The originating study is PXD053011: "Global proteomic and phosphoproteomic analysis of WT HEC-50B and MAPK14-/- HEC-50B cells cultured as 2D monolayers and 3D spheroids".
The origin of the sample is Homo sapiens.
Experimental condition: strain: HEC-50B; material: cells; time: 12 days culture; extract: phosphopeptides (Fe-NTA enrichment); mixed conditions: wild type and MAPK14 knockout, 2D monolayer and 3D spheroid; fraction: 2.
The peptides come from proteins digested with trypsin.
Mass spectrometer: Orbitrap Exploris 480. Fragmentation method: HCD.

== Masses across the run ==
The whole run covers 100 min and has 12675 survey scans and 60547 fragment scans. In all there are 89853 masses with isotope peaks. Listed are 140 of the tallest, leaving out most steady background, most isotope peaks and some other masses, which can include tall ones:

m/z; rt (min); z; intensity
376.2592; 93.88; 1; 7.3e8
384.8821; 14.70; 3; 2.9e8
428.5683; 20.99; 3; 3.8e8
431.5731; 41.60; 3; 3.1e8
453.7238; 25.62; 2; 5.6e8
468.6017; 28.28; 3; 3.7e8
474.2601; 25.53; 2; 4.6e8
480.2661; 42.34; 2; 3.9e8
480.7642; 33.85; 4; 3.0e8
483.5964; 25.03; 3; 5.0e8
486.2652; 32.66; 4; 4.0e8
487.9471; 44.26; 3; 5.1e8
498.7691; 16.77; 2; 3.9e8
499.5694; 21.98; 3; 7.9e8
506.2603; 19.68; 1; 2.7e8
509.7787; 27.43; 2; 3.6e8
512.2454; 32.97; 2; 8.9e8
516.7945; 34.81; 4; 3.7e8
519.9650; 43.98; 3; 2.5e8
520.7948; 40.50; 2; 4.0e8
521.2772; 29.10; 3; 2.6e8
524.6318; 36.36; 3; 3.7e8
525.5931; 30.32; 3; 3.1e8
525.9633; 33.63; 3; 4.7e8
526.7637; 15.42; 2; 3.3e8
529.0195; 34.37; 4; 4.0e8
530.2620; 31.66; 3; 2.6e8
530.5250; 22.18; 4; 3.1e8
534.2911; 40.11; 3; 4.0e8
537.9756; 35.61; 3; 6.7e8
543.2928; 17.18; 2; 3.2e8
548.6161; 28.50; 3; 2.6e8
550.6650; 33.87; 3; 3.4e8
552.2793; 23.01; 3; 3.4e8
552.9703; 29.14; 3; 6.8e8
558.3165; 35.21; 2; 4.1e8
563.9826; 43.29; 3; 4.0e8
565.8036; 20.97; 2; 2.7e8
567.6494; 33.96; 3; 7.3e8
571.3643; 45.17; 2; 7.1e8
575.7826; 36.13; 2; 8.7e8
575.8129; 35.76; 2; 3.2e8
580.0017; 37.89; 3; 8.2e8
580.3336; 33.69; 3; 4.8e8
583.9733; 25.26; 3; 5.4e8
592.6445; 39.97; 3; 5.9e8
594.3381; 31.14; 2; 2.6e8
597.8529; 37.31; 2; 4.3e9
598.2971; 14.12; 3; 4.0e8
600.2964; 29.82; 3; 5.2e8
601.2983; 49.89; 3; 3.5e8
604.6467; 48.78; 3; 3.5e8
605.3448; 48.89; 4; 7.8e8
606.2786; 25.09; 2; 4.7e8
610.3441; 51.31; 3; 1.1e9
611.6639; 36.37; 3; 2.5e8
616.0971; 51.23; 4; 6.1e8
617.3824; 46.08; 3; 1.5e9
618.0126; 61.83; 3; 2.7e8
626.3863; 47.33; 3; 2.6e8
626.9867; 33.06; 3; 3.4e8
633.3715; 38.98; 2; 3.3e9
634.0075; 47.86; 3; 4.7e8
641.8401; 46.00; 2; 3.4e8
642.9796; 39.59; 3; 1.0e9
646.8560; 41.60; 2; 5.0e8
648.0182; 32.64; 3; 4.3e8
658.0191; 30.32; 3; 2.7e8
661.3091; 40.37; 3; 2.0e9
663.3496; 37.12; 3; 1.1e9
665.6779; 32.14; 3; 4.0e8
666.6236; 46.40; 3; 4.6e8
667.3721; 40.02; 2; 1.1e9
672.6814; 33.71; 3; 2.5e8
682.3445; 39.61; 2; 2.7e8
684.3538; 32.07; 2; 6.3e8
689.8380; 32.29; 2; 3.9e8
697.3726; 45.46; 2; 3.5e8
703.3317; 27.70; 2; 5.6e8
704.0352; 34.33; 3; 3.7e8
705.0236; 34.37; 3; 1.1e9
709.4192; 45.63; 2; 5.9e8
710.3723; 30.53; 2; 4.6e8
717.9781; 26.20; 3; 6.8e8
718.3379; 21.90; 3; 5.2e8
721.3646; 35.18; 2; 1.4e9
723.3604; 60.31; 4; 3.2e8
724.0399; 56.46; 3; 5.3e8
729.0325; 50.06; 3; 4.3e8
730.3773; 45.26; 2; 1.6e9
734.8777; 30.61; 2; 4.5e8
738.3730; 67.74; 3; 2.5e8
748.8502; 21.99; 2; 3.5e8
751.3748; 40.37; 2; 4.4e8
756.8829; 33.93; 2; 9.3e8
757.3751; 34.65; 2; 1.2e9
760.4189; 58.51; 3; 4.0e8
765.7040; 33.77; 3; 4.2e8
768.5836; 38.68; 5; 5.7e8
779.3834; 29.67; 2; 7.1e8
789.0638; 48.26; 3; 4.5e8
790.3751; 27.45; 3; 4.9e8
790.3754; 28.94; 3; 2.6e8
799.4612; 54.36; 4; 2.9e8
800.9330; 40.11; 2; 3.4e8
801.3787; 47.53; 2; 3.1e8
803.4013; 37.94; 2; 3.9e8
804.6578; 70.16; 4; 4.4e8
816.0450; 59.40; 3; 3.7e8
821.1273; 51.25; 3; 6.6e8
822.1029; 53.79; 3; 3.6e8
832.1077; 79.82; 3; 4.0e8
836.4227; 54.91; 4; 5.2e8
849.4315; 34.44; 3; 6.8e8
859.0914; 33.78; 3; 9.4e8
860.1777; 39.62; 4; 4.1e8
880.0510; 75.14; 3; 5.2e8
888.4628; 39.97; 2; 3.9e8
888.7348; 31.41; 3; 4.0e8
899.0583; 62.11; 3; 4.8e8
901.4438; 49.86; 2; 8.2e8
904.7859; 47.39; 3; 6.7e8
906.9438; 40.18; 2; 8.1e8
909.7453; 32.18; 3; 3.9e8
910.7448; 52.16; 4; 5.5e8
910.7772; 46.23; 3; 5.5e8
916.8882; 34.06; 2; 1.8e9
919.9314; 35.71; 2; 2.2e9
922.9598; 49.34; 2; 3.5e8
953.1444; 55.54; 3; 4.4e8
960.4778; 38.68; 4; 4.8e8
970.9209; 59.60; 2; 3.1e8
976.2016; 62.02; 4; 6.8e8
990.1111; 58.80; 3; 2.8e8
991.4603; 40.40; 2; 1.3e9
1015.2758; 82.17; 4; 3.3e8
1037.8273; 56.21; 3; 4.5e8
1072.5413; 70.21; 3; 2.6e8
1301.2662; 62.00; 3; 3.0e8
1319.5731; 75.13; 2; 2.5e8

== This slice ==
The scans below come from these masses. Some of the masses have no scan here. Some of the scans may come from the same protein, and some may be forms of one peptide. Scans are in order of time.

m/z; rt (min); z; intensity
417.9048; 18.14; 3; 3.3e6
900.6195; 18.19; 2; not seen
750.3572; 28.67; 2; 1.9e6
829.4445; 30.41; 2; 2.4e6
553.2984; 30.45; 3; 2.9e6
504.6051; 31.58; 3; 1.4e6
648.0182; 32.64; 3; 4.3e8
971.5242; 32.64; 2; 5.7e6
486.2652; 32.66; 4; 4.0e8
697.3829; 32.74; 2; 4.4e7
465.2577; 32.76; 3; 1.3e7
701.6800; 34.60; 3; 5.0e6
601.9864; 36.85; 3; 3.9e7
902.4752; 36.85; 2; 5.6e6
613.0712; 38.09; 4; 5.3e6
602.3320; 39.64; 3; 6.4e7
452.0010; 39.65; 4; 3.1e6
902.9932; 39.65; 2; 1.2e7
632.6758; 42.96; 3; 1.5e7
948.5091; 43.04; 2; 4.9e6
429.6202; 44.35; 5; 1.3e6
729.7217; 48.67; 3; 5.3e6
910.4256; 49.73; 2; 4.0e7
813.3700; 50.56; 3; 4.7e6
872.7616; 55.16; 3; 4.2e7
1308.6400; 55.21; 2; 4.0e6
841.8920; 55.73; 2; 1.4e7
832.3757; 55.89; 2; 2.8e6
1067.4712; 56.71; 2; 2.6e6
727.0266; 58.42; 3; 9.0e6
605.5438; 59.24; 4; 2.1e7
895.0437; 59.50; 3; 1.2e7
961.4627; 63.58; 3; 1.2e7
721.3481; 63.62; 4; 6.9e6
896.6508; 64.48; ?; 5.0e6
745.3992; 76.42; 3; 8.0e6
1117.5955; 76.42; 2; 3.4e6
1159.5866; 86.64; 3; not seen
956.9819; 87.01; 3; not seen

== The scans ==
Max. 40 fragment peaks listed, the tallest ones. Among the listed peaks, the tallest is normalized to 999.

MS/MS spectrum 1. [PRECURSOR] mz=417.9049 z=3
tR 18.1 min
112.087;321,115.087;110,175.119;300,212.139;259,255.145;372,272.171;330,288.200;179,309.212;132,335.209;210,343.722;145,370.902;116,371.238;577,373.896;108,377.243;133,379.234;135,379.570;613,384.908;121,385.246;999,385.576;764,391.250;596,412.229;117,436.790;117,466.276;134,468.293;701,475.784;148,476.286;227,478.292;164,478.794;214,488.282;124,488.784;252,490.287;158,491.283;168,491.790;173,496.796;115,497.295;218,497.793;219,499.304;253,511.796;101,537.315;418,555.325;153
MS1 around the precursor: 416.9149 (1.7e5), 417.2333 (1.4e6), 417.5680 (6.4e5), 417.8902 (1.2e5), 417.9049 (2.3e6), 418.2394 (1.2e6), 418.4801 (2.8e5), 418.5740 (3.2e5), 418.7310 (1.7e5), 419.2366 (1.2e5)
Fragment assignments: y1 (175.119), y2 (272.171), y3 (371.238), y4 (468.293), b2(2+) (309.212), y2-NH3 (255.145), y5-H3PO4 (537.315), b3-H3PO4(2+) (343.722), precursor-H3PO4(3+) (385.246), precursor-NH3(3+) (412.229), R-NH3 immonium (112.087)
Assignment: [TMTpro]-RRS[Phospho]PVPR, 98%
Source protein: Retinoid-inducible serine carboxypeptidase (SCPEP1, Q9HB40) (or a close relative)

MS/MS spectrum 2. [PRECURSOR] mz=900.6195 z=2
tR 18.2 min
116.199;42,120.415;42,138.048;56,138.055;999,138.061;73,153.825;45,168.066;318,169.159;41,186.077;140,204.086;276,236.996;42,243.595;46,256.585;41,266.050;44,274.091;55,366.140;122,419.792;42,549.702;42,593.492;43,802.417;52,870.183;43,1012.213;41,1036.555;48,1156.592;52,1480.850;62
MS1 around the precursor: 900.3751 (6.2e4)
Fragment assignments: none made
Assignment: no reliable match

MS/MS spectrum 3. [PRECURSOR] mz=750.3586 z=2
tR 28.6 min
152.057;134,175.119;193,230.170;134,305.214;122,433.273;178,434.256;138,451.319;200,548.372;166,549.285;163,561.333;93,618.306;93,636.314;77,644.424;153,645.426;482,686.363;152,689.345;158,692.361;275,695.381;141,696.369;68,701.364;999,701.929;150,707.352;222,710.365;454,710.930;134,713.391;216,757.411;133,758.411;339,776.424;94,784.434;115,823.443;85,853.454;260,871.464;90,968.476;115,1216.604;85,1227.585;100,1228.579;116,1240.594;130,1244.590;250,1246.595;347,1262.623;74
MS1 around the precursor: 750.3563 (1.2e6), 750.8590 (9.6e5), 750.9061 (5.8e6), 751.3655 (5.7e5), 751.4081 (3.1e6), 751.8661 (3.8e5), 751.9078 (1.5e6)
Fragment assignments: y1 (175.119), y7 (713.391), y8 (784.434), b1 (434.256), b2 (549.285), y7-H2O (695.381), y7-NH3 (696.369), y9-H3PO4 (853.454), y10-H3PO4 (968.476), b3-H3PO4 (618.306), b4-H3PO4 (689.345), precursor-H3PO4(2+) (701.364), intact tag (305.214)
Assignment: [TMTpro]-EDS[Phospho]APPSSVAR, 35%; alternatively [TMTpro]-EDSAPPSS[Phospho]VAR, 35%; alternatively [TMTpro]-EDSAPPS[Phospho]SVAR, 30%
These differ only in where the modification sits.
Source protein: GTP-binding protein 4 (GTPBP4, Q9BZE4)

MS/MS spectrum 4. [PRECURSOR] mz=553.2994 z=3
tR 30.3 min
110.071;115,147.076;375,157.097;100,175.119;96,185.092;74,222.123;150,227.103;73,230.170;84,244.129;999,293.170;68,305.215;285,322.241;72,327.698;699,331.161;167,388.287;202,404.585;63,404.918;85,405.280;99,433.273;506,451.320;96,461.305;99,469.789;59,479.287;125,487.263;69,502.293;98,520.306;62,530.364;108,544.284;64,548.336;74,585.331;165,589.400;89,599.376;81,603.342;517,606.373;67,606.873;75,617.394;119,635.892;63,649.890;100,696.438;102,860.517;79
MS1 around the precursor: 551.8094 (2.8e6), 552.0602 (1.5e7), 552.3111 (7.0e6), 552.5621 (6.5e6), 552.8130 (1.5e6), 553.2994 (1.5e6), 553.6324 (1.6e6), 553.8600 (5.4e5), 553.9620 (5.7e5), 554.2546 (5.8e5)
Fragment assignments: y1 (147.076), y2 (244.129), y3 (331.161), y5 (860.517), y6(2+) (479.287), b1 (433.273), b2 (520.306), y2-NH3 (227.103), b2-H2O (502.293), b3-H3PO4 (603.342), a1 (405.280), internal SP-CO (157.097), internal SP (185.092), internal PK[TMTpro] (530.364), internal PK[TMTpro]S (617.394), intact tag (305.215)
Assignment: [TMTpro]-QST[Phospho]PPK[TMTpro]SPQ, 95%
Source protein: La-related protein 4B (LARP4B, Q92615)

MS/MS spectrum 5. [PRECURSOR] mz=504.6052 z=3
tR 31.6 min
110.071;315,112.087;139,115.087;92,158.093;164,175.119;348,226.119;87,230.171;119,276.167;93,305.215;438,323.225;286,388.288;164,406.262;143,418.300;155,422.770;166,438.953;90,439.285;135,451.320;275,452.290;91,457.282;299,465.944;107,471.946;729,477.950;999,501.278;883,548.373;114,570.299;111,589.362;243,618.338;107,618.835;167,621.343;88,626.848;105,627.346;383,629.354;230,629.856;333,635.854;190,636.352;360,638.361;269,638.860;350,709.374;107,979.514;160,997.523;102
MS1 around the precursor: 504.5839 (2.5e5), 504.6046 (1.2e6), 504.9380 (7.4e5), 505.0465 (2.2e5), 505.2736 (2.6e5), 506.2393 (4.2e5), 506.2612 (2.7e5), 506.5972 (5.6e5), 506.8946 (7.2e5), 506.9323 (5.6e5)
Fragment assignments: y1 (175.119), y2 (276.167), y4 (501.278), b1 (418.300), b3 (589.362), b5(2+) (422.770), y1-NH3 (158.093), y5-H3PO4 (570.299), b6-H3PO4(2+) (457.282), precursor-H3PO4(3+) (471.946), R-NH3 immonium (112.087), intact tag (305.215)
Assignment: [TMTpro]-INGVRS[Phospho]PQTR, 99%
Source protein: La-related protein 4B (LARP4B, Q92615)

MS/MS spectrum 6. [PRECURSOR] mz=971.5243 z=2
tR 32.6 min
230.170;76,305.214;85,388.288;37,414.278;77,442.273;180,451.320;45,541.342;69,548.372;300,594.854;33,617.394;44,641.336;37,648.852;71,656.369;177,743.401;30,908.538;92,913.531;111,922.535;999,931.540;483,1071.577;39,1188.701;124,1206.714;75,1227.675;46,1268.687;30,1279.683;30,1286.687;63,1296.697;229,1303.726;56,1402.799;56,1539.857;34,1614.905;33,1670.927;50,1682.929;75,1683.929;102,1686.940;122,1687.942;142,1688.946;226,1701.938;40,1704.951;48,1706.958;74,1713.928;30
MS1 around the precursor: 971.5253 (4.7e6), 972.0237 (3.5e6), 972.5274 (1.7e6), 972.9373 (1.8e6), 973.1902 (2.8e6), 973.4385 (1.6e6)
Fragment assignments: y1 (451.320), y2 (548.372), y8 (1286.687), b1 (442.273), b2 (541.342), b3 (656.369), b4 (743.401), b7 (1071.577), b8 (1227.675), y3-H3PO4 (617.394), y8-H3PO4 (1188.701), y8-H3PO4(2+) (594.854), y9-H3PO4 (1303.726), y10-H3PO4 (1402.799), b9-H3PO4 (1296.697), b9-H3PO4(2+) (648.852), a1 (414.278), precursor-H3PO4(2+) (922.535), intact tag (305.214)
Assignment: [TMTpro]-HVDSLSQRS[Phospho]PK[TMTpro], 99%
Source protein: Septin-9 (SEPTIN9, Q9UHD8)

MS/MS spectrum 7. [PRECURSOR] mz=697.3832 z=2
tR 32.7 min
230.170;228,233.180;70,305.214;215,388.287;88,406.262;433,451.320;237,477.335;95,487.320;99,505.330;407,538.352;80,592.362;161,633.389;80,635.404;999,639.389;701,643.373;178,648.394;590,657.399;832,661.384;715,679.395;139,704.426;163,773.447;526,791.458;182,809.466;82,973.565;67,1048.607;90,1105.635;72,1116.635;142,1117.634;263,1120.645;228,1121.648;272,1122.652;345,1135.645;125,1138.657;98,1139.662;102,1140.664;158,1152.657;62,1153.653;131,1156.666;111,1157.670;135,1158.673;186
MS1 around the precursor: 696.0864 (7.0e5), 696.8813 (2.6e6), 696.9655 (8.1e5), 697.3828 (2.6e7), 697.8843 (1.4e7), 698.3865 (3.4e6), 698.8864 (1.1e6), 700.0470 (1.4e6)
Fragment assignments: y1 (451.320), y2 (538.352), y3 (635.404), b1 (406.262), b2 (505.330), b3 (592.362), y4-H3PO4 (704.426), y5-H3PO4 (791.458), b2-H2O (487.320), b4-H3PO4 (661.384), a2 (477.335), precursor-H3PO4(2+) (648.394), intact tag (305.214)
Assignment: [TMTpro]-TVSS[Phospho]PSK[TMTpro], 99%
Source protein: OTU domain-containing protein 4 (OTUD4, Q01804)

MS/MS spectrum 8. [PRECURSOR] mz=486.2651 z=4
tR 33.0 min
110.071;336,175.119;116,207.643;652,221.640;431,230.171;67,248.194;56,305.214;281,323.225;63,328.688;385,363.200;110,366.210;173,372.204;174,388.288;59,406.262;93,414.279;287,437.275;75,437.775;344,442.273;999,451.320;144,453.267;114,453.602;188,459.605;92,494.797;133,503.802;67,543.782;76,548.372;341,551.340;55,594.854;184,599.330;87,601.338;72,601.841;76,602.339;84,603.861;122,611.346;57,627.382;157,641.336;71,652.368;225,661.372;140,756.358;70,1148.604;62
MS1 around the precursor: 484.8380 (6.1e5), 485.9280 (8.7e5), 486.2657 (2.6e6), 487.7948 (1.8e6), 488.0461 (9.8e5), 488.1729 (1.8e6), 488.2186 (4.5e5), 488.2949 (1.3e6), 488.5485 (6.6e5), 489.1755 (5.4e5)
Same neutral mass as scan 6, in a different charge state and at about the same time. The peaks in common include scan 6's b1, y1 and y2.
Fragment assignments: y1 (451.320), y2 (548.372), y6(2+) (543.782), b1 (442.273), b1(2+) (221.640), b3(2+) (328.688), b4(2+) (372.204), y6-H3PO4(2+) (494.797), y7-H3PO4(2+) (551.340), y8-H3PO4(2+) (594.854), y9-H3PO4(2+) (652.368), b4-H2O(2+) (363.200), a1 (414.279), H immonium (110.071), intact tag (305.214)
Assignment: [TMTpro]-HVDSLSQRS[Phospho]PK[TMTpro], 70%; alternatively [TMTpro]-HVDSLS[Phospho]QRSPK[TMTpro], 25%
These differ only in where the modification sits.
Source protein: Septin-9 (SEPTIN9, Q9UHD8)

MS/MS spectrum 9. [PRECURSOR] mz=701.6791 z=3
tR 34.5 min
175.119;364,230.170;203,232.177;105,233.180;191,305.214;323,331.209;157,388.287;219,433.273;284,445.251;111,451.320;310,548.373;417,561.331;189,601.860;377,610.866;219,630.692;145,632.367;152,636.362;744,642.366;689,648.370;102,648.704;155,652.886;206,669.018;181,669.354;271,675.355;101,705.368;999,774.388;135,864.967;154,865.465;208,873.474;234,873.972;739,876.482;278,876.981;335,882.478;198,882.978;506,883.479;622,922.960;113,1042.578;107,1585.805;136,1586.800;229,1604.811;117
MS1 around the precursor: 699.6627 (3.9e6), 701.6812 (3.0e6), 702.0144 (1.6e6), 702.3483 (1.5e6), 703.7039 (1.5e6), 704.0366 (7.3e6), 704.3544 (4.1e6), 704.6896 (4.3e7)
Fragment assignments: y1 (175.119), y3 (331.209), y4 (445.251), y6 (705.368), b1 (433.273), b2 (561.331), b3 (632.367), y7-H3PO4 (774.388), precursor-H3PO4(3+) (669.018), intact tag (305.214), precursor-H3PO4(3+) iso1 (669.354)
Assignment: [TMTpro]-QQAS[Phospho]K[TMTpro]S[Phospho]PYNGVR, 99%
Source protein: Cyclin-L1 (CCNL1, Q9UK58)

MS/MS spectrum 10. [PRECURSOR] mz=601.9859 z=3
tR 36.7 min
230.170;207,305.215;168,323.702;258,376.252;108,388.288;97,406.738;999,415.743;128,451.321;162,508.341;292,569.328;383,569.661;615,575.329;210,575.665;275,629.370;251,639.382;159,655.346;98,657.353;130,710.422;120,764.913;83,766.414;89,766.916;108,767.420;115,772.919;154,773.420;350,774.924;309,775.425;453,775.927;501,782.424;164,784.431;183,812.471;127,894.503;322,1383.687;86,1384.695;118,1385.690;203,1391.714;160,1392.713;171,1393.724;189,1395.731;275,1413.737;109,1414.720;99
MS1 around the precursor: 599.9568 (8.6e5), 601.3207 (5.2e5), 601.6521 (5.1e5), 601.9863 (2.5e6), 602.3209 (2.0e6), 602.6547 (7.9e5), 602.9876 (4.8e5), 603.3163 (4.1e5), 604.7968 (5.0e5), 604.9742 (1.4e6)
Fragment assignments: y1 (451.321), y2 (508.341), y3 (639.382), y4 (710.422), y6 (894.503), b1 (376.252), b4(2+) (323.702), b4-NH3 (629.370), b6-H3PO4 (812.471), b6-H3PO4(2+) (406.738), precursor-H3PO4(3+) (569.328), intact tag (305.215), precursor-H3PO4(3+) iso1 (569.661)
Assignment: [TMTpro]-AGGRPS[Phospho]PSAMGK[TMTpro], 99%
Source protein: La-related protein 4B (LARP4B, Q92615)

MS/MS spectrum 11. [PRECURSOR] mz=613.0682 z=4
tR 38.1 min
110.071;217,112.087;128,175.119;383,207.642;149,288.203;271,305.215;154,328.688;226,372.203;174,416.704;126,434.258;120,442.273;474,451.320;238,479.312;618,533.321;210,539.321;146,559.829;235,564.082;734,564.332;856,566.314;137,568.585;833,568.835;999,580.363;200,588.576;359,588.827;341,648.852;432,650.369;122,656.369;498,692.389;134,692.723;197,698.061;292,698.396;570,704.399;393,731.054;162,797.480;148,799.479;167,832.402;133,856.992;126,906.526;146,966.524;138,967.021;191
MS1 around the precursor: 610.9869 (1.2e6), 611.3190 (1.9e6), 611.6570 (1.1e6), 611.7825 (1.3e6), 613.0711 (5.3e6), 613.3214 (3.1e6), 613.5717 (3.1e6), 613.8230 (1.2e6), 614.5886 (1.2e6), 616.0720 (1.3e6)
Fragment assignments: y1 (175.119), y2 (288.203), b1 (442.273), b3 (656.369), b3(2+) (328.688), b4(2+) (372.203), y6-H3PO4(2+) (479.312), b9-H3PO4(2+) (648.852), precursor-H3PO4(4+) (588.576), H immonium (110.071), R-NH3 immonium (112.087), intact tag (305.215), precursor-H3PO4(4+) iso1 (588.827)
Assignment: [TMTpro]-HVDSLSQRS[Phospho]PK[TMTpro]AS[Phospho]LR, 85%
Source protein: Septin-9 (SEPTIN9, Q9UHD8)

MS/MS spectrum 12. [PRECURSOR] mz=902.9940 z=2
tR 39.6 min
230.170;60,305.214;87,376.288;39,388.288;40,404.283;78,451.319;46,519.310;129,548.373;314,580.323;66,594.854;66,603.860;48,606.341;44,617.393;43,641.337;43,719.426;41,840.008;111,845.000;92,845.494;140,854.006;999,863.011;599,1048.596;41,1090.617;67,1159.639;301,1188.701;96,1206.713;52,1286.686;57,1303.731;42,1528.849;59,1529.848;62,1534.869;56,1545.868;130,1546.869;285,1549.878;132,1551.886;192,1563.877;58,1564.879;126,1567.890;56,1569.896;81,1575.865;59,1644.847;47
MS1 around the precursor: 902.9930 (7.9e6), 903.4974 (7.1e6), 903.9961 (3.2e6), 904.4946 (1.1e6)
Compared with scan 6, this peptide measures about 137.06 Da lighter. Shared peaks include scan 6's y1, y2 and y8. Shifted by that mass: scan 6's b2 to 404.283 (b1 here), b3 to 519.310 (b2 here), b4 to 606.341 (b3 here), b8 to 1090.617 (b7 here).
Fragment assignments: y1 (451.319), y2 (548.373), y8 (1286.686), b1 (404.283), b2 (519.310), b3 (606.341), b4 (719.426), b7 (1090.617), y3-H3PO4 (617.393), y8-H3PO4 (1188.701), y8-H3PO4(2+) (594.854), y9-H3PO4 (1303.731), b8-H3PO4 (1159.639), b8-H3PO4(2+) (580.323), a1 (376.288), precursor-H3PO4(2+) (854.006), intact tag (305.214)
Assignment: [TMTpro]-VDSLSQRS[Phospho]PK[TMTpro], 99%
Source protein: Septin-9 (SEPTIN9, Q9UHD8)

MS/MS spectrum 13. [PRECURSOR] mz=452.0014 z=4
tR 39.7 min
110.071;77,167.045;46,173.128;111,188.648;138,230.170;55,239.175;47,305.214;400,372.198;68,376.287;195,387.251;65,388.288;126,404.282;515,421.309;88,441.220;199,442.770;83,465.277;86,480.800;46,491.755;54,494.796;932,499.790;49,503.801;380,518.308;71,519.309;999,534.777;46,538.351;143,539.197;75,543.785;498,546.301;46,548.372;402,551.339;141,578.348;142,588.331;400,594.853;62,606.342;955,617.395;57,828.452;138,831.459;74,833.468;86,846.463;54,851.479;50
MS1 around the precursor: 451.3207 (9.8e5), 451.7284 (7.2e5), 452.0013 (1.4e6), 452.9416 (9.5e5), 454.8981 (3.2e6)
The same neutral mass as scan 12, at another charge and at about the same time. Shared peaks include scan 12's b1, b2, b3 and y2.
Fragment assignments: y2 (548.372), y6(2+) (543.785), b1 (404.282), b2 (519.309), b3 (606.342), y3-H3PO4 (617.395), y4-H3PO4(2+) (387.251), y5-NH3(2+) (491.755), y6-H3PO4(2+) (494.796), y6-H2O(2+) (534.777), y7-H3PO4(2+) (551.339), y8-H3PO4(2+) (594.853), b3-H2O (588.331), a1 (376.287), a3 (578.348), internal SQR (372.198), internal SQRS[Phospho] (539.197), intact tag (305.214)
Assignment: [TMTpro]-VDSLSQRS[Phospho]PK[TMTpro], 98%
Source protein: Septin-9 (SEPTIN9, Q9UHD8)

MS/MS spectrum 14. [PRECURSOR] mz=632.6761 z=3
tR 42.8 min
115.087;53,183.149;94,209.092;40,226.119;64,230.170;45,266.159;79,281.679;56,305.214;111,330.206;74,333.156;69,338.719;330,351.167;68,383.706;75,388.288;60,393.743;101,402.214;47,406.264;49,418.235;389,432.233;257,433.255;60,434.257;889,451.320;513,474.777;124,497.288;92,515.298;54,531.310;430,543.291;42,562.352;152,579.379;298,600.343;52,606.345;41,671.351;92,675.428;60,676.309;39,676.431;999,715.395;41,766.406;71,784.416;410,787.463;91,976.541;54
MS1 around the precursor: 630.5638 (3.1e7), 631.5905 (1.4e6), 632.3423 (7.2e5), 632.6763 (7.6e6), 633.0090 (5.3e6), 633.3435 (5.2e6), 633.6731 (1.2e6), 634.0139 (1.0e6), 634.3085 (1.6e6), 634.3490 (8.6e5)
Fragment assignments: y1 (451.320), y2 (579.379), y3 (676.431), y3(2+) (338.719), b1 (434.257), b2 (531.310), b4 (715.395), y2-NH3 (562.352), y2-NH3(2+) (281.679), y3-NH3(2+) (330.206), y4-NH3 (787.463), b5-H3PO4 (784.416), a1 (406.264), internal QP (226.119), intact tag (305.214)
Assignment: [TMTpro]-EPPSS[Phospho]PLQPQK[TMTpro], 98%
Source protein: La-related protein 4B (LARP4B, Q92615)

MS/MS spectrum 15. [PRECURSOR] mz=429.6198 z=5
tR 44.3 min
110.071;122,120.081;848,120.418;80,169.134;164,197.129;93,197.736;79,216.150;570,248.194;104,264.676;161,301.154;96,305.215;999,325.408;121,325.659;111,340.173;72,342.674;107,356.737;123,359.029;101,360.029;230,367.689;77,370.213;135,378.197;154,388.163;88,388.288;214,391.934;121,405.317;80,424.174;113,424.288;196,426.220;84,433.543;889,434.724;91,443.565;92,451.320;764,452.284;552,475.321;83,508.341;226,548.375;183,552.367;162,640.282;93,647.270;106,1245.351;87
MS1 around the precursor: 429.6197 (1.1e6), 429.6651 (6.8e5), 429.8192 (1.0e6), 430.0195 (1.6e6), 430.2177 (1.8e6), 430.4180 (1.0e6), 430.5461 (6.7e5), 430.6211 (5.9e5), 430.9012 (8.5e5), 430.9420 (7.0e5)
Fragment assignments: none made
Assignment: no peptide assigned

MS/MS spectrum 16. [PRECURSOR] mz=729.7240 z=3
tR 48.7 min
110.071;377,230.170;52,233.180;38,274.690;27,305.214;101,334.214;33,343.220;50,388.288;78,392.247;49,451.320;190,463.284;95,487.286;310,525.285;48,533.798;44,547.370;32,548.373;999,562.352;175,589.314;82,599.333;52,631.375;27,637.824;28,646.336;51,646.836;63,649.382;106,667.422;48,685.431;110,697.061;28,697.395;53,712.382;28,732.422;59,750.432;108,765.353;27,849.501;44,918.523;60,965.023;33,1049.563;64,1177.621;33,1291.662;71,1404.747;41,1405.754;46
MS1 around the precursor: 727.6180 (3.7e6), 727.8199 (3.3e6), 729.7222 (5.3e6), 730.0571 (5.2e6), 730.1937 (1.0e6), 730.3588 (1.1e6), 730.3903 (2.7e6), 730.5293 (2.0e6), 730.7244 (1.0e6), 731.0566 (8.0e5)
Fragment assignments: y1 (451.320), y2 (548.373), y2(2+) (274.690), y3 (685.431), y3(2+) (343.220), b1 (392.247), b2 (463.284), b3 (562.352), b4 (649.382), b5 (750.432), b6 (849.501), y3-H2O (667.422), b4-H2O (631.375), b5-H2O (732.422), b7-H3PO4 (918.523), b8-H3PO4 (1049.563), b9-H3PO4 (1177.621), b10-H3PO4 (1291.662), b11-H3PO4 (1404.747), precursor-H3PO4(3+) (697.061), H immonium (110.071), intact tag (305.214), precursor-H3PO4(3+) iso1 (697.395), b11-H3PO4 iso1 (1405.754)
Assignment: [TMTpro]-SAVSTVS[Phospho]MQNIHPK[TMTpro], 99%
Source protein: Sodium/hydrogen exchanger 1 (SLC9A1, P19634)

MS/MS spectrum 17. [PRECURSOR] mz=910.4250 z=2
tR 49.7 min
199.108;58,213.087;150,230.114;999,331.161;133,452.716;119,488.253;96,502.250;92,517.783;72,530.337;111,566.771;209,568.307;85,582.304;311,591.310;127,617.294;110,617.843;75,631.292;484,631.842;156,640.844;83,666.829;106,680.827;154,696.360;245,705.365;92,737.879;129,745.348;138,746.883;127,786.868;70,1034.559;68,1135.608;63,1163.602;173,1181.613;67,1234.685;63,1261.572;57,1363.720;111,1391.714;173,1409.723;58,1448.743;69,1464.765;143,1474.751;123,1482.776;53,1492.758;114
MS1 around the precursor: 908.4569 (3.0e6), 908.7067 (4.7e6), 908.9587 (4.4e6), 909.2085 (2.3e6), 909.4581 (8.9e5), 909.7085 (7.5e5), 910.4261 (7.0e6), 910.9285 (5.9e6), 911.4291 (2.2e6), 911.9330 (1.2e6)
Fragment assignments: y2 (230.114), y3 (331.161), b6(2+) (566.771), b7 (1261.572), b7(2+) (631.292), b8(2+) (680.827), b9(2+) (745.348), y2-NH3 (213.087), b2-H3PO4 (530.337), b6-H3PO4 (1034.559), b6-H3PO4(2+) (517.783), b7-H3PO4 (1163.602), b7-H3PO4(2+) (582.304), b8-H3PO4(2+) (631.842), b9-H3PO4 (1391.714), b9-H3PO4(2+) (696.360), b10-H3PO4 (1492.758), b10-H3PO4(2+) (746.883), b10-H2O(2+) (786.868), internal TP (199.108)
Assignment: [TMTpro]-RS[Phospho]FEVEEVETPN, 99%
Source protein: Septin-9 (SEPTIN9, Q9UHD8)

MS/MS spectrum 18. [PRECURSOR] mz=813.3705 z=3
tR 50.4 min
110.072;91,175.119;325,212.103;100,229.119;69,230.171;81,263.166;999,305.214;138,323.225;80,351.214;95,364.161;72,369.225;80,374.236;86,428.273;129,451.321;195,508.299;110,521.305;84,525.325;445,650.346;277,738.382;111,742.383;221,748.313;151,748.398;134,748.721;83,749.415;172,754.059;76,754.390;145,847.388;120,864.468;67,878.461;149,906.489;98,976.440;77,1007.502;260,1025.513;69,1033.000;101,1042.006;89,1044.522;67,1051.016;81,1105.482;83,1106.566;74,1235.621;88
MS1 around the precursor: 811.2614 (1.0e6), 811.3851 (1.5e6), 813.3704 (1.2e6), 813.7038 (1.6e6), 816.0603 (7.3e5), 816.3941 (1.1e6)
Fragment assignments: y1 (175.119), y3 (428.273), y4 (525.325), y4(2+) (263.166), b3 (748.313), b4 (847.388), b5 (976.440), b6 (1105.482), y4-NH3 (508.299), y8-H3PO4 (906.489), b2-H3PO4 (521.305), b3-H3PO4 (650.346), b4-H3PO4 (749.415), b5-H3PO4 (878.461), b6-H3PO4 (1007.502), b7-H3PO4 (1106.566), b8-H3PO4 (1235.621), internal PN (212.103), internal EV (229.119), internal PPR (351.214), intact tag (305.214)
Assignment: [TMTpro]-S[Phospho]FEVEEVETPNST[Phospho]PPRR, 90%; alternatively [TMTpro]-S[Phospho]FEVEEVETPNS[Phospho]TPPRR, 5%
These differ only in where the modification sits.
Source protein: Septin-9 (SEPTIN9, Q9UHD8)

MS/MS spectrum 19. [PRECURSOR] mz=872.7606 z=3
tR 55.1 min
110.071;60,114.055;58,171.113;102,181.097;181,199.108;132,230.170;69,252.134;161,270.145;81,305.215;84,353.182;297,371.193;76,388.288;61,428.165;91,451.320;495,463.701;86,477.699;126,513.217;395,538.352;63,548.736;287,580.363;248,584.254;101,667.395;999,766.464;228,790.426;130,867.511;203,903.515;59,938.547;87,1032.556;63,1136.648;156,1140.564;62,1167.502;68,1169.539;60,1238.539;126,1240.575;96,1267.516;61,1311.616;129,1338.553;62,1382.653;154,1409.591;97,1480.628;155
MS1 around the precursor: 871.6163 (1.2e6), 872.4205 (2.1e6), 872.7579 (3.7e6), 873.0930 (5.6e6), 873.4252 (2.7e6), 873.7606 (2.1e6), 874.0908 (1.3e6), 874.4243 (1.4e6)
Fragment assignments: y1 (451.320), y2 (580.363), y3 (667.395), y4 (766.464), y5 (867.511), y6 (938.547), y8 (1136.648), b1 (114.055), b11 (1267.516), b12 (1338.553), b13 (1409.591), b14 (1480.628), b11-H3PO4 (1169.539), b12-H3PO4 (1240.575), b13-H3PO4 (1311.616), b14-H3PO4 (1382.653), internal VA (171.113), internal PT-H2O (181.097), internal PT (199.108), internal APT-H2O (252.134), internal APT (270.145), internal PTAT (371.193), H immonium (110.071), intact tag (305.215)
Assignment: [Acetyl]-AEPPS[Phospho]PVHC[Carbamidomethyl]VAAAAPTATVSEK[TMTpro], 99%
Source protein: Lysine-specific demethylase RSBN1L (RSBN1L, Q6PCB5)

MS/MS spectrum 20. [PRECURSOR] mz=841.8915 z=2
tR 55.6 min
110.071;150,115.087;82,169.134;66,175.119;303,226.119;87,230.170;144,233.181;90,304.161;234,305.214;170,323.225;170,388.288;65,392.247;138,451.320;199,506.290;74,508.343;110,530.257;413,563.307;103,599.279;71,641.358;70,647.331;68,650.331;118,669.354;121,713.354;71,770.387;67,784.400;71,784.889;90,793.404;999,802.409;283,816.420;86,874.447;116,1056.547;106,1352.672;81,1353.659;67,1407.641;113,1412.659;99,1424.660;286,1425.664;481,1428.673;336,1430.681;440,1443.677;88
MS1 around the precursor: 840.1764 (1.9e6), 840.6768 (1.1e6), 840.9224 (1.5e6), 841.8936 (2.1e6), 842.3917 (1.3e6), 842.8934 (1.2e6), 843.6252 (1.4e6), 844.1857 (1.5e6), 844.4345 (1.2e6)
Fragment assignments: y1 (175.119), y2 (304.161), y4 (530.257), b1 (392.247), b2 (506.290), b3 (669.354), b4 (816.420), y5-H3PO4 (599.279), a3 (641.358), intact tag (305.214)
Assignment: [TMTpro]-SNYFGLS[Phospho]PEER, 99%
Source protein: OTU domain-containing protein 4 (OTUD4, Q01804)

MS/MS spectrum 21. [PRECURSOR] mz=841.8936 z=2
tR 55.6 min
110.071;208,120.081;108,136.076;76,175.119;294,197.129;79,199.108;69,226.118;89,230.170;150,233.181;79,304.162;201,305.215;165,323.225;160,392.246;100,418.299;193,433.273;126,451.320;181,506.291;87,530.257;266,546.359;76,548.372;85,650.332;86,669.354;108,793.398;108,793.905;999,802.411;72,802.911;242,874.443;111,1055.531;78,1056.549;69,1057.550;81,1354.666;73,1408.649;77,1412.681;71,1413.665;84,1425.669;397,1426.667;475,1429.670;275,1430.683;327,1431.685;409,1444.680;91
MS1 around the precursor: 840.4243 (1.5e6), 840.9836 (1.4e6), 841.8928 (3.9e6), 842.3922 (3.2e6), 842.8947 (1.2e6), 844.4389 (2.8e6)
Same precursor as scan 20 and at about the same time. The peaks in common include that scan's b1, b2, b3, y1, y2 and y4.
Fragment assignments: y1 (175.119), y2 (304.162), y4 (530.257), b1 (392.246), b2 (506.291), b3 (669.354), F immonium (120.081), Y immonium (136.076), intact tag (305.215)
Assignment: [TMTpro]-SNYFGLS[Phospho]PEER, 99%
Source protein: OTU domain-containing protein 4 (OTUD4, Q01804)

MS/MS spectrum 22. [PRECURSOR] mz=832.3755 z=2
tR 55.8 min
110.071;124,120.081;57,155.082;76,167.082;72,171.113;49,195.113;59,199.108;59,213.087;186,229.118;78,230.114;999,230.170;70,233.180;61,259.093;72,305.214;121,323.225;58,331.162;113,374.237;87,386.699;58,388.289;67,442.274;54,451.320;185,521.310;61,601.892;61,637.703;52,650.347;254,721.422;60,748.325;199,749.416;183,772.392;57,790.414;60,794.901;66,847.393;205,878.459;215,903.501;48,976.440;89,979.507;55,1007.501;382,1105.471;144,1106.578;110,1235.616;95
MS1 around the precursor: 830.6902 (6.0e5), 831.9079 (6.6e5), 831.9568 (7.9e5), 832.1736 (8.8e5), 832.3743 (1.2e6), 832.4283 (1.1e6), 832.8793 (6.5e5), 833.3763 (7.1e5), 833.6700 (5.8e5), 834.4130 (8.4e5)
Against scan 17, this peptide measures about 156.10 Da lighter. Shared peaks include scan 17's y2 and y3. Shifted by that mass: scan 17's b7 to 1105.471 (b6 here).
Fragment assignments: y2 (230.114), y3 (331.162), b3 (748.325), b4 (847.393), b5 (976.440), b6 (1105.471), y2-NH3 (213.087), b2-H3PO4 (521.310), b3-H3PO4 (650.347), b4-H3PO4 (749.416), b5-H3PO4 (878.459), b6-H3PO4 (1007.501), b7-H3PO4 (1106.578), b8-H3PO4 (1235.616), internal TP-CO (171.113), internal TP (199.108), internal EV (229.118), internal EE (259.093), F immonium (120.081), intact tag (305.214)
Assignment: [TMTpro]-S[Phospho]FEVEEVETPN, 99%
Source protein: Septin-9 (SEPTIN9, Q9UHD8)

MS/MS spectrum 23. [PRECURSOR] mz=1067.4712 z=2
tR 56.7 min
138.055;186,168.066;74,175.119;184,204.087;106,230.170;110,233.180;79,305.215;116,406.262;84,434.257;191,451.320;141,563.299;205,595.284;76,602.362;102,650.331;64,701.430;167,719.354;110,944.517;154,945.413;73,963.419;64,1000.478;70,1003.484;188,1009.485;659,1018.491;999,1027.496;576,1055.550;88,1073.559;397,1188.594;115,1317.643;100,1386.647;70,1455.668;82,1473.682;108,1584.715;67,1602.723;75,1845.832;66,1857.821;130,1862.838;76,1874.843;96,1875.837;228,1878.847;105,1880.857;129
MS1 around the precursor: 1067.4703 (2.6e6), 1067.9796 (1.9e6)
Fragment assignments: y1 (175.119), y5 (602.362), y6 (701.430), y8 (944.517), y9 (1073.559), y10 (1188.594), b1 (434.257), b2 (563.299), b3 (650.331), y9-H2O (1055.550), y12-H3PO4 (1386.647), y13-H3PO4 (1473.682), y14-H3PO4 (1602.723), b4-H3PO4 (719.354), b6-H3PO4 (963.419), a1 (406.262), precursor-H3PO4(2+) (1018.491), intact tag (305.215)
Assignment: [TMTpro]-EESS[Phospho]EDENEVSNILR, 90%
Source protein: OTU domain-containing protein 4 (OTUD4, Q01804)

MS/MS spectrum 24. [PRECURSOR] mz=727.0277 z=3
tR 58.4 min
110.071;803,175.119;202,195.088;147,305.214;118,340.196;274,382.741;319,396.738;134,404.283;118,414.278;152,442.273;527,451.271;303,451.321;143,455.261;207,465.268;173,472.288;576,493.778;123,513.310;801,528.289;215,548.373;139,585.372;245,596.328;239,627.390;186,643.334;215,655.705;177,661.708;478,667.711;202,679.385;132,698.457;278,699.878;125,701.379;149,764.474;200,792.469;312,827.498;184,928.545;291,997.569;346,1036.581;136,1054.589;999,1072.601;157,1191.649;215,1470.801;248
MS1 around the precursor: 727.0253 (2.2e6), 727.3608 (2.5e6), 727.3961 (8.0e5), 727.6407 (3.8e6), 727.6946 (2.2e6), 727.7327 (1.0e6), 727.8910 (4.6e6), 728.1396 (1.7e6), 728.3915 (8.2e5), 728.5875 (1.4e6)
Fragment assignments: y1 (175.119), y4 (472.288), y5 (585.372), y6 (698.457), y7 (827.498), y8 (928.545), b1 (442.273), b2 (513.310), y4-NH3 (455.261), y9-H3PO4 (997.569), y10-H3PO4 (1054.589), y11-H3PO4 (1191.649), y11-H3PO4(2+) (596.328), b4-H3PO4 (679.385), b4-H3PO4(2+) (340.196), b5-H3PO4 (792.469), b5-H3PO4(2+) (396.738), b6-H3PO4(2+) (465.268), b7-H3PO4(2+) (493.778), a1 (414.278), internal HG (195.088), H immonium (110.071), intact tag (305.214)
Assignment: [TMTpro]-HAPS[Phospho]LHGS[Phospho]TELLPLSR, 95%
Source protein: Rab GTPase-binding effector protein 2 (RABEP2, Q9H5N1)

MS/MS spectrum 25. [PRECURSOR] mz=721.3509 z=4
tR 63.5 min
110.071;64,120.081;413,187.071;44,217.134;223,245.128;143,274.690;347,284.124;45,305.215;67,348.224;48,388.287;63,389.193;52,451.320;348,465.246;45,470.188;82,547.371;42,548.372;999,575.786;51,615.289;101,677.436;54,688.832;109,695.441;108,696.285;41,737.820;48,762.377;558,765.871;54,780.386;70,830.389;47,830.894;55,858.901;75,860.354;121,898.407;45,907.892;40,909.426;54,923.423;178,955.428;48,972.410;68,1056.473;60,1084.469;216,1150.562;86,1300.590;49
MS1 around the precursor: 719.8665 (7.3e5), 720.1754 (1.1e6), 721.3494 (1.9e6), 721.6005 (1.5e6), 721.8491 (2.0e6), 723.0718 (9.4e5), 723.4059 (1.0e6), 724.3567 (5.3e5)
Fragment assignments: y1 (451.320), y2 (548.372), y2(2+) (274.690), y3 (695.441), y3(2+) (348.224), b1 (465.246), b4 (860.354), b10(2+) (737.820), b14(2+) (907.892), b15(2+) (972.410), b4-H3PO4 (762.377), b8-H3PO4 (1150.562), b8-H3PO4(2+) (575.786), b10-H3PO4(2+) (688.832), b12-H3PO4(2+) (765.871), b13-H3PO4(2+) (830.389), b14-H3PO4(2+) (858.901), b15-H3PO4(2+) (923.423), internal GE (187.071), internal PF-CO (217.134), internal PF (245.128), internal EPG (284.124), internal PGPH (389.193), internal PGEGE (470.188), internal PGPHPE (615.289), H immonium (110.071), F immonium (120.081), intact tag (305.215), b13-H3PO4(2+) iso1 (830.894)
Assignment: [TMTpro]-C[Carbamidomethyl]LS[Phospho]DPGPHPEPGEGEPFFPK[TMTpro], 99%
Source protein: Sodium/hydrogen exchanger 1 (SLC9A1, P19634)

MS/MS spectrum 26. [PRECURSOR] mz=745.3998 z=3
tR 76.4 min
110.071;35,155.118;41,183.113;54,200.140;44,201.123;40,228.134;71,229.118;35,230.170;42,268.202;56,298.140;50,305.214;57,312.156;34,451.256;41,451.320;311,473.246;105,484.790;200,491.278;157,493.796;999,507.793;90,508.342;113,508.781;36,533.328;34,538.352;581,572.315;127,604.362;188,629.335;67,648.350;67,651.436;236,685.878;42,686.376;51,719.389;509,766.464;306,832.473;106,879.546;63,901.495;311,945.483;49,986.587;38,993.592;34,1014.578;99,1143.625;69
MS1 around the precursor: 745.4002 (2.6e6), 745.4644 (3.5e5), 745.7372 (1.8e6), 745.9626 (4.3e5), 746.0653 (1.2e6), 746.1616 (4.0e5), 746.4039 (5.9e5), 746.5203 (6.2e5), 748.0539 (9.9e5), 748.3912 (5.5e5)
Fragment assignments: y1 (451.320), y2 (538.352), y3 (651.436), y4 (766.464), y5 (879.546), y6 (993.592), b2 (491.278), b3 (604.362), b4 (719.389), b5 (832.473), b6-H3PO4 (901.495), b7-H3PO4 (1014.578), b8-H3PO4 (1143.625), internal LS-H2O (183.113), internal NL-CO (200.140), internal LS (201.123), internal NL (228.134), internal LD (229.118), intact tag (305.214)
Assignment: [TMTpro]-GELDLS[Phospho]LENLDLSK[TMTpro], 99%
Source protein: OTU domain-containing protein 4 (OTUD4, Q01804)

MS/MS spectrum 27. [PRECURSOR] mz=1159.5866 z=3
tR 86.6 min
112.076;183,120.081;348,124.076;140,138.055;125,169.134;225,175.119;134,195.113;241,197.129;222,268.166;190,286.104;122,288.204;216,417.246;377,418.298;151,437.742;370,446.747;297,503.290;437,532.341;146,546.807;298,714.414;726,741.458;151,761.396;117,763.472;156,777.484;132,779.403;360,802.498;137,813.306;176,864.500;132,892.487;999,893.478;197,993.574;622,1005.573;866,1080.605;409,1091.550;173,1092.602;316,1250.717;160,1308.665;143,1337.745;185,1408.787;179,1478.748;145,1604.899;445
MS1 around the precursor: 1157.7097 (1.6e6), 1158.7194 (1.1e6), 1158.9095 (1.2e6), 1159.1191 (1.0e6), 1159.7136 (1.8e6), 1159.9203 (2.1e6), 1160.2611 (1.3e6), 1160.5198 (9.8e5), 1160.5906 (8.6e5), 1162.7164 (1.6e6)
Fragment assignments: y1 (175.119), y2 (288.204), y3 (417.246), y6 (714.414), y9 (1091.550), b1 (418.298), b2 (532.341), b4 (779.403), b5 (892.487), b6 (1005.573), b7 (1092.602), y9-H3PO4 (993.574), y10-H3PO4 (1080.605), y12-H3PO4 (1250.717), y13-H3PO4 (1337.745), y14-H3PO4 (1408.787), y16-H3PO4 (1604.899), b4-H2O (761.396), b11-H2O (1478.748), internal PV-CO (169.134), internal PV (197.129), internal PVA (268.166), F immonium (120.081)
Assignment: [TMTpro]-LNC[Carbamidomethyl]SLLSSESTFMPVASGLSPLS[Phospho]PTVELR, 99%
Source protein: Centrosomal protein of 97 kDa (CEP97, Q8IW35)

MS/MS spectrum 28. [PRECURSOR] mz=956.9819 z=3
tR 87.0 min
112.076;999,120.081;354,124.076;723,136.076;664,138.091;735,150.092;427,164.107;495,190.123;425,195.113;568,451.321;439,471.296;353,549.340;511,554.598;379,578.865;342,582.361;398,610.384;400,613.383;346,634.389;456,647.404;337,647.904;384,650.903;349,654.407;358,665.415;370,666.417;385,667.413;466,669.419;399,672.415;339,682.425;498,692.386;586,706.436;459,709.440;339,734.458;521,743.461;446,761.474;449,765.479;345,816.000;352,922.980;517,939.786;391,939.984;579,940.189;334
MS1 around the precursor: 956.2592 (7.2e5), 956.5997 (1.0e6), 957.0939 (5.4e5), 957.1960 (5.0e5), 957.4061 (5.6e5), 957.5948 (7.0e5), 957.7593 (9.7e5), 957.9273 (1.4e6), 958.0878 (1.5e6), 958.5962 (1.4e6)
Fragment assignments: none made
Assignment: not identified

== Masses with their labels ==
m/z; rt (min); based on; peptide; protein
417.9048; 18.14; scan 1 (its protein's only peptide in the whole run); [TMTpro]-RRS[Phospho]PVPR; SCPEP1 (or a close relative) (rests on one peptide)
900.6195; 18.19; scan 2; no label; -
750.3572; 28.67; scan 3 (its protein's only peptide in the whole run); [TMTpro]-EDS[Phospho]APPSSVAR (site uncertain); GTPBP4 (rests on one peptide)
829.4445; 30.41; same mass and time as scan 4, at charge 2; [TMTpro]-QST[Phospho]PPK[TMTpro]SPQ; LARP4B
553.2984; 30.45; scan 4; [TMTpro]-QST[Phospho]PPK[TMTpro]SPQ; LARP4B
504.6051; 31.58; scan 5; [TMTpro]-INGVRS[Phospho]PQTR; LARP4B
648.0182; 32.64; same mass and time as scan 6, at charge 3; [TMTpro]-HVDSLSQRS[Phospho]PK[TMTpro]; SEPTIN9
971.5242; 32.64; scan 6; [TMTpro]-HVDSLSQRS[Phospho]PK[TMTpro]; SEPTIN9
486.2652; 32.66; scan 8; [TMTpro]-HVDSLSQRS[Phospho]PK[TMTpro] (site uncertain); SEPTIN9
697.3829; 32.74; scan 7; [TMTpro]-TVSS[Phospho]PSK[TMTpro]; OTUD4
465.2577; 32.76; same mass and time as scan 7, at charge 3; [TMTpro]-TVSS[Phospho]PSK[TMTpro]; OTUD4
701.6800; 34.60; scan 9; [TMTpro]-QQAS[Phospho]K[TMTpro]S[Phospho]PYNGVR; CCNL1
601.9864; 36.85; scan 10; [TMTpro]-AGGRPS[Phospho]PSAMGK[TMTpro]; LARP4B
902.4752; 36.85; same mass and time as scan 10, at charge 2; [TMTpro]-AGGRPS[Phospho]PSAMGK[TMTpro]; LARP4B
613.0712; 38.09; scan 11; [TMTpro]-HVDSLSQRS[Phospho]PK[TMTpro]AS[Phospho]LR; SEPTIN9
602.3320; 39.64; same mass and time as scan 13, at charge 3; [TMTpro]-VDSLSQRS[Phospho]PK[TMTpro]; SEPTIN9
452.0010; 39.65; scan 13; [TMTpro]-VDSLSQRS[Phospho]PK[TMTpro]; SEPTIN9
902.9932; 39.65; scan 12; [TMTpro]-VDSLSQRS[Phospho]PK[TMTpro]; SEPTIN9
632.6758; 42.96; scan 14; [TMTpro]-EPPSS[Phospho]PLQPQK[TMTpro]; LARP4B
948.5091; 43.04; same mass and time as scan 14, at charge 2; [TMTpro]-EPPSS[Phospho]PLQPQK[TMTpro]; LARP4B
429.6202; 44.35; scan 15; no label; -
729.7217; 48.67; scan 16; [TMTpro]-SAVSTVS[Phospho]MQNIHPK[TMTpro]; SLC9A1
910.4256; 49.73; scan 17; [TMTpro]-RS[Phospho]FEVEEVETPN; SEPTIN9
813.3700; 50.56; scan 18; [TMTpro]-S[Phospho]FEVEEVETPNST[Phospho]PPRR (site uncertain); SEPTIN9
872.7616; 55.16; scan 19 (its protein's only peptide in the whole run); [Acetyl]-AEPPS[Phospho]PVHC[Carbamidomethyl]VAAAAPTATVSEK[TMTpro]; RSBN1L (rests on one peptide)
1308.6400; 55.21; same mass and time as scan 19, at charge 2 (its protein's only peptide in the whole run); [Acetyl]-AEPPS[Phospho]PVHC[Carbamidomethyl]VAAAAPTATVSEK[TMTpro]; RSBN1L (rests on one peptide)
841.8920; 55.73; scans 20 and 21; [TMTpro]-SNYFGLS[Phospho]PEER; OTUD4
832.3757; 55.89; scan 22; [TMTpro]-S[Phospho]FEVEEVETPN; SEPTIN9
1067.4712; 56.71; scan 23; [TMTpro]-EESS[Phospho]EDENEVSNILR; OTUD4
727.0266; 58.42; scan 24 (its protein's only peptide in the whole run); [TMTpro]-HAPS[Phospho]LHGS[Phospho]TELLPLSR; RABEP2 (rests on one peptide)
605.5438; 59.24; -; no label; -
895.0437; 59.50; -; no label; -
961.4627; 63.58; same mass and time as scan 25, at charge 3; [TMTpro]-C[Carbamidomethyl]LS[Phospho]DPGPHPEPGEGEPFFPK[TMTpro]; SLC9A1
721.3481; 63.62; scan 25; [TMTpro]-C[Carbamidomethyl]LS[Phospho]DPGPHPEPGEGEPFFPK[TMTpro]; SLC9A1
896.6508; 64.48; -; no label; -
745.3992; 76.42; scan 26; [TMTpro]-GELDLS[Phospho]LENLDLSK[TMTpro]; OTUD4
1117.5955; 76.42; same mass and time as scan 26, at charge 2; [TMTpro]-GELDLS[Phospho]LENLDLSK[TMTpro]; OTUD4
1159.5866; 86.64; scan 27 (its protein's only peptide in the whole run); [TMTpro]-LNC[Carbamidomethyl]SLLSSESTFMPVASGLSPLS[Phospho]PTVELR; CEP97 (rests on one peptide)
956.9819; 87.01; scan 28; no label; -

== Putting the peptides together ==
- Scans 4, 5, 10 and 14: 4 peptides of La-related protein 4B (LARP4B, Q92615). These scans cover residues 446-455, 660-670, 713-724 and 730-738 of its 738 residues.
- Scans 6, 8, 11, 12, 13, 17, 18 and 22: 6 peptides of Septin-9 (SEPTIN9, Q9UHD8). These scans cover residues 29-46 and 77-91 of its 586 residues.
- Scans 7, 20, 21, 23 and 26: 4 peptides of OTU domain-containing protein 4 (OTUD4, Q01804). These scans cover residues 437-447, 543-549, 888-901 and 1021-1035 of its 1114 residues.
- Scans 16 and 25: 2 peptides of Sodium/hydrogen exchanger 1 (SLC9A1, P19634). These scans cover residues 599-612 and 794-813 of its 815 residues.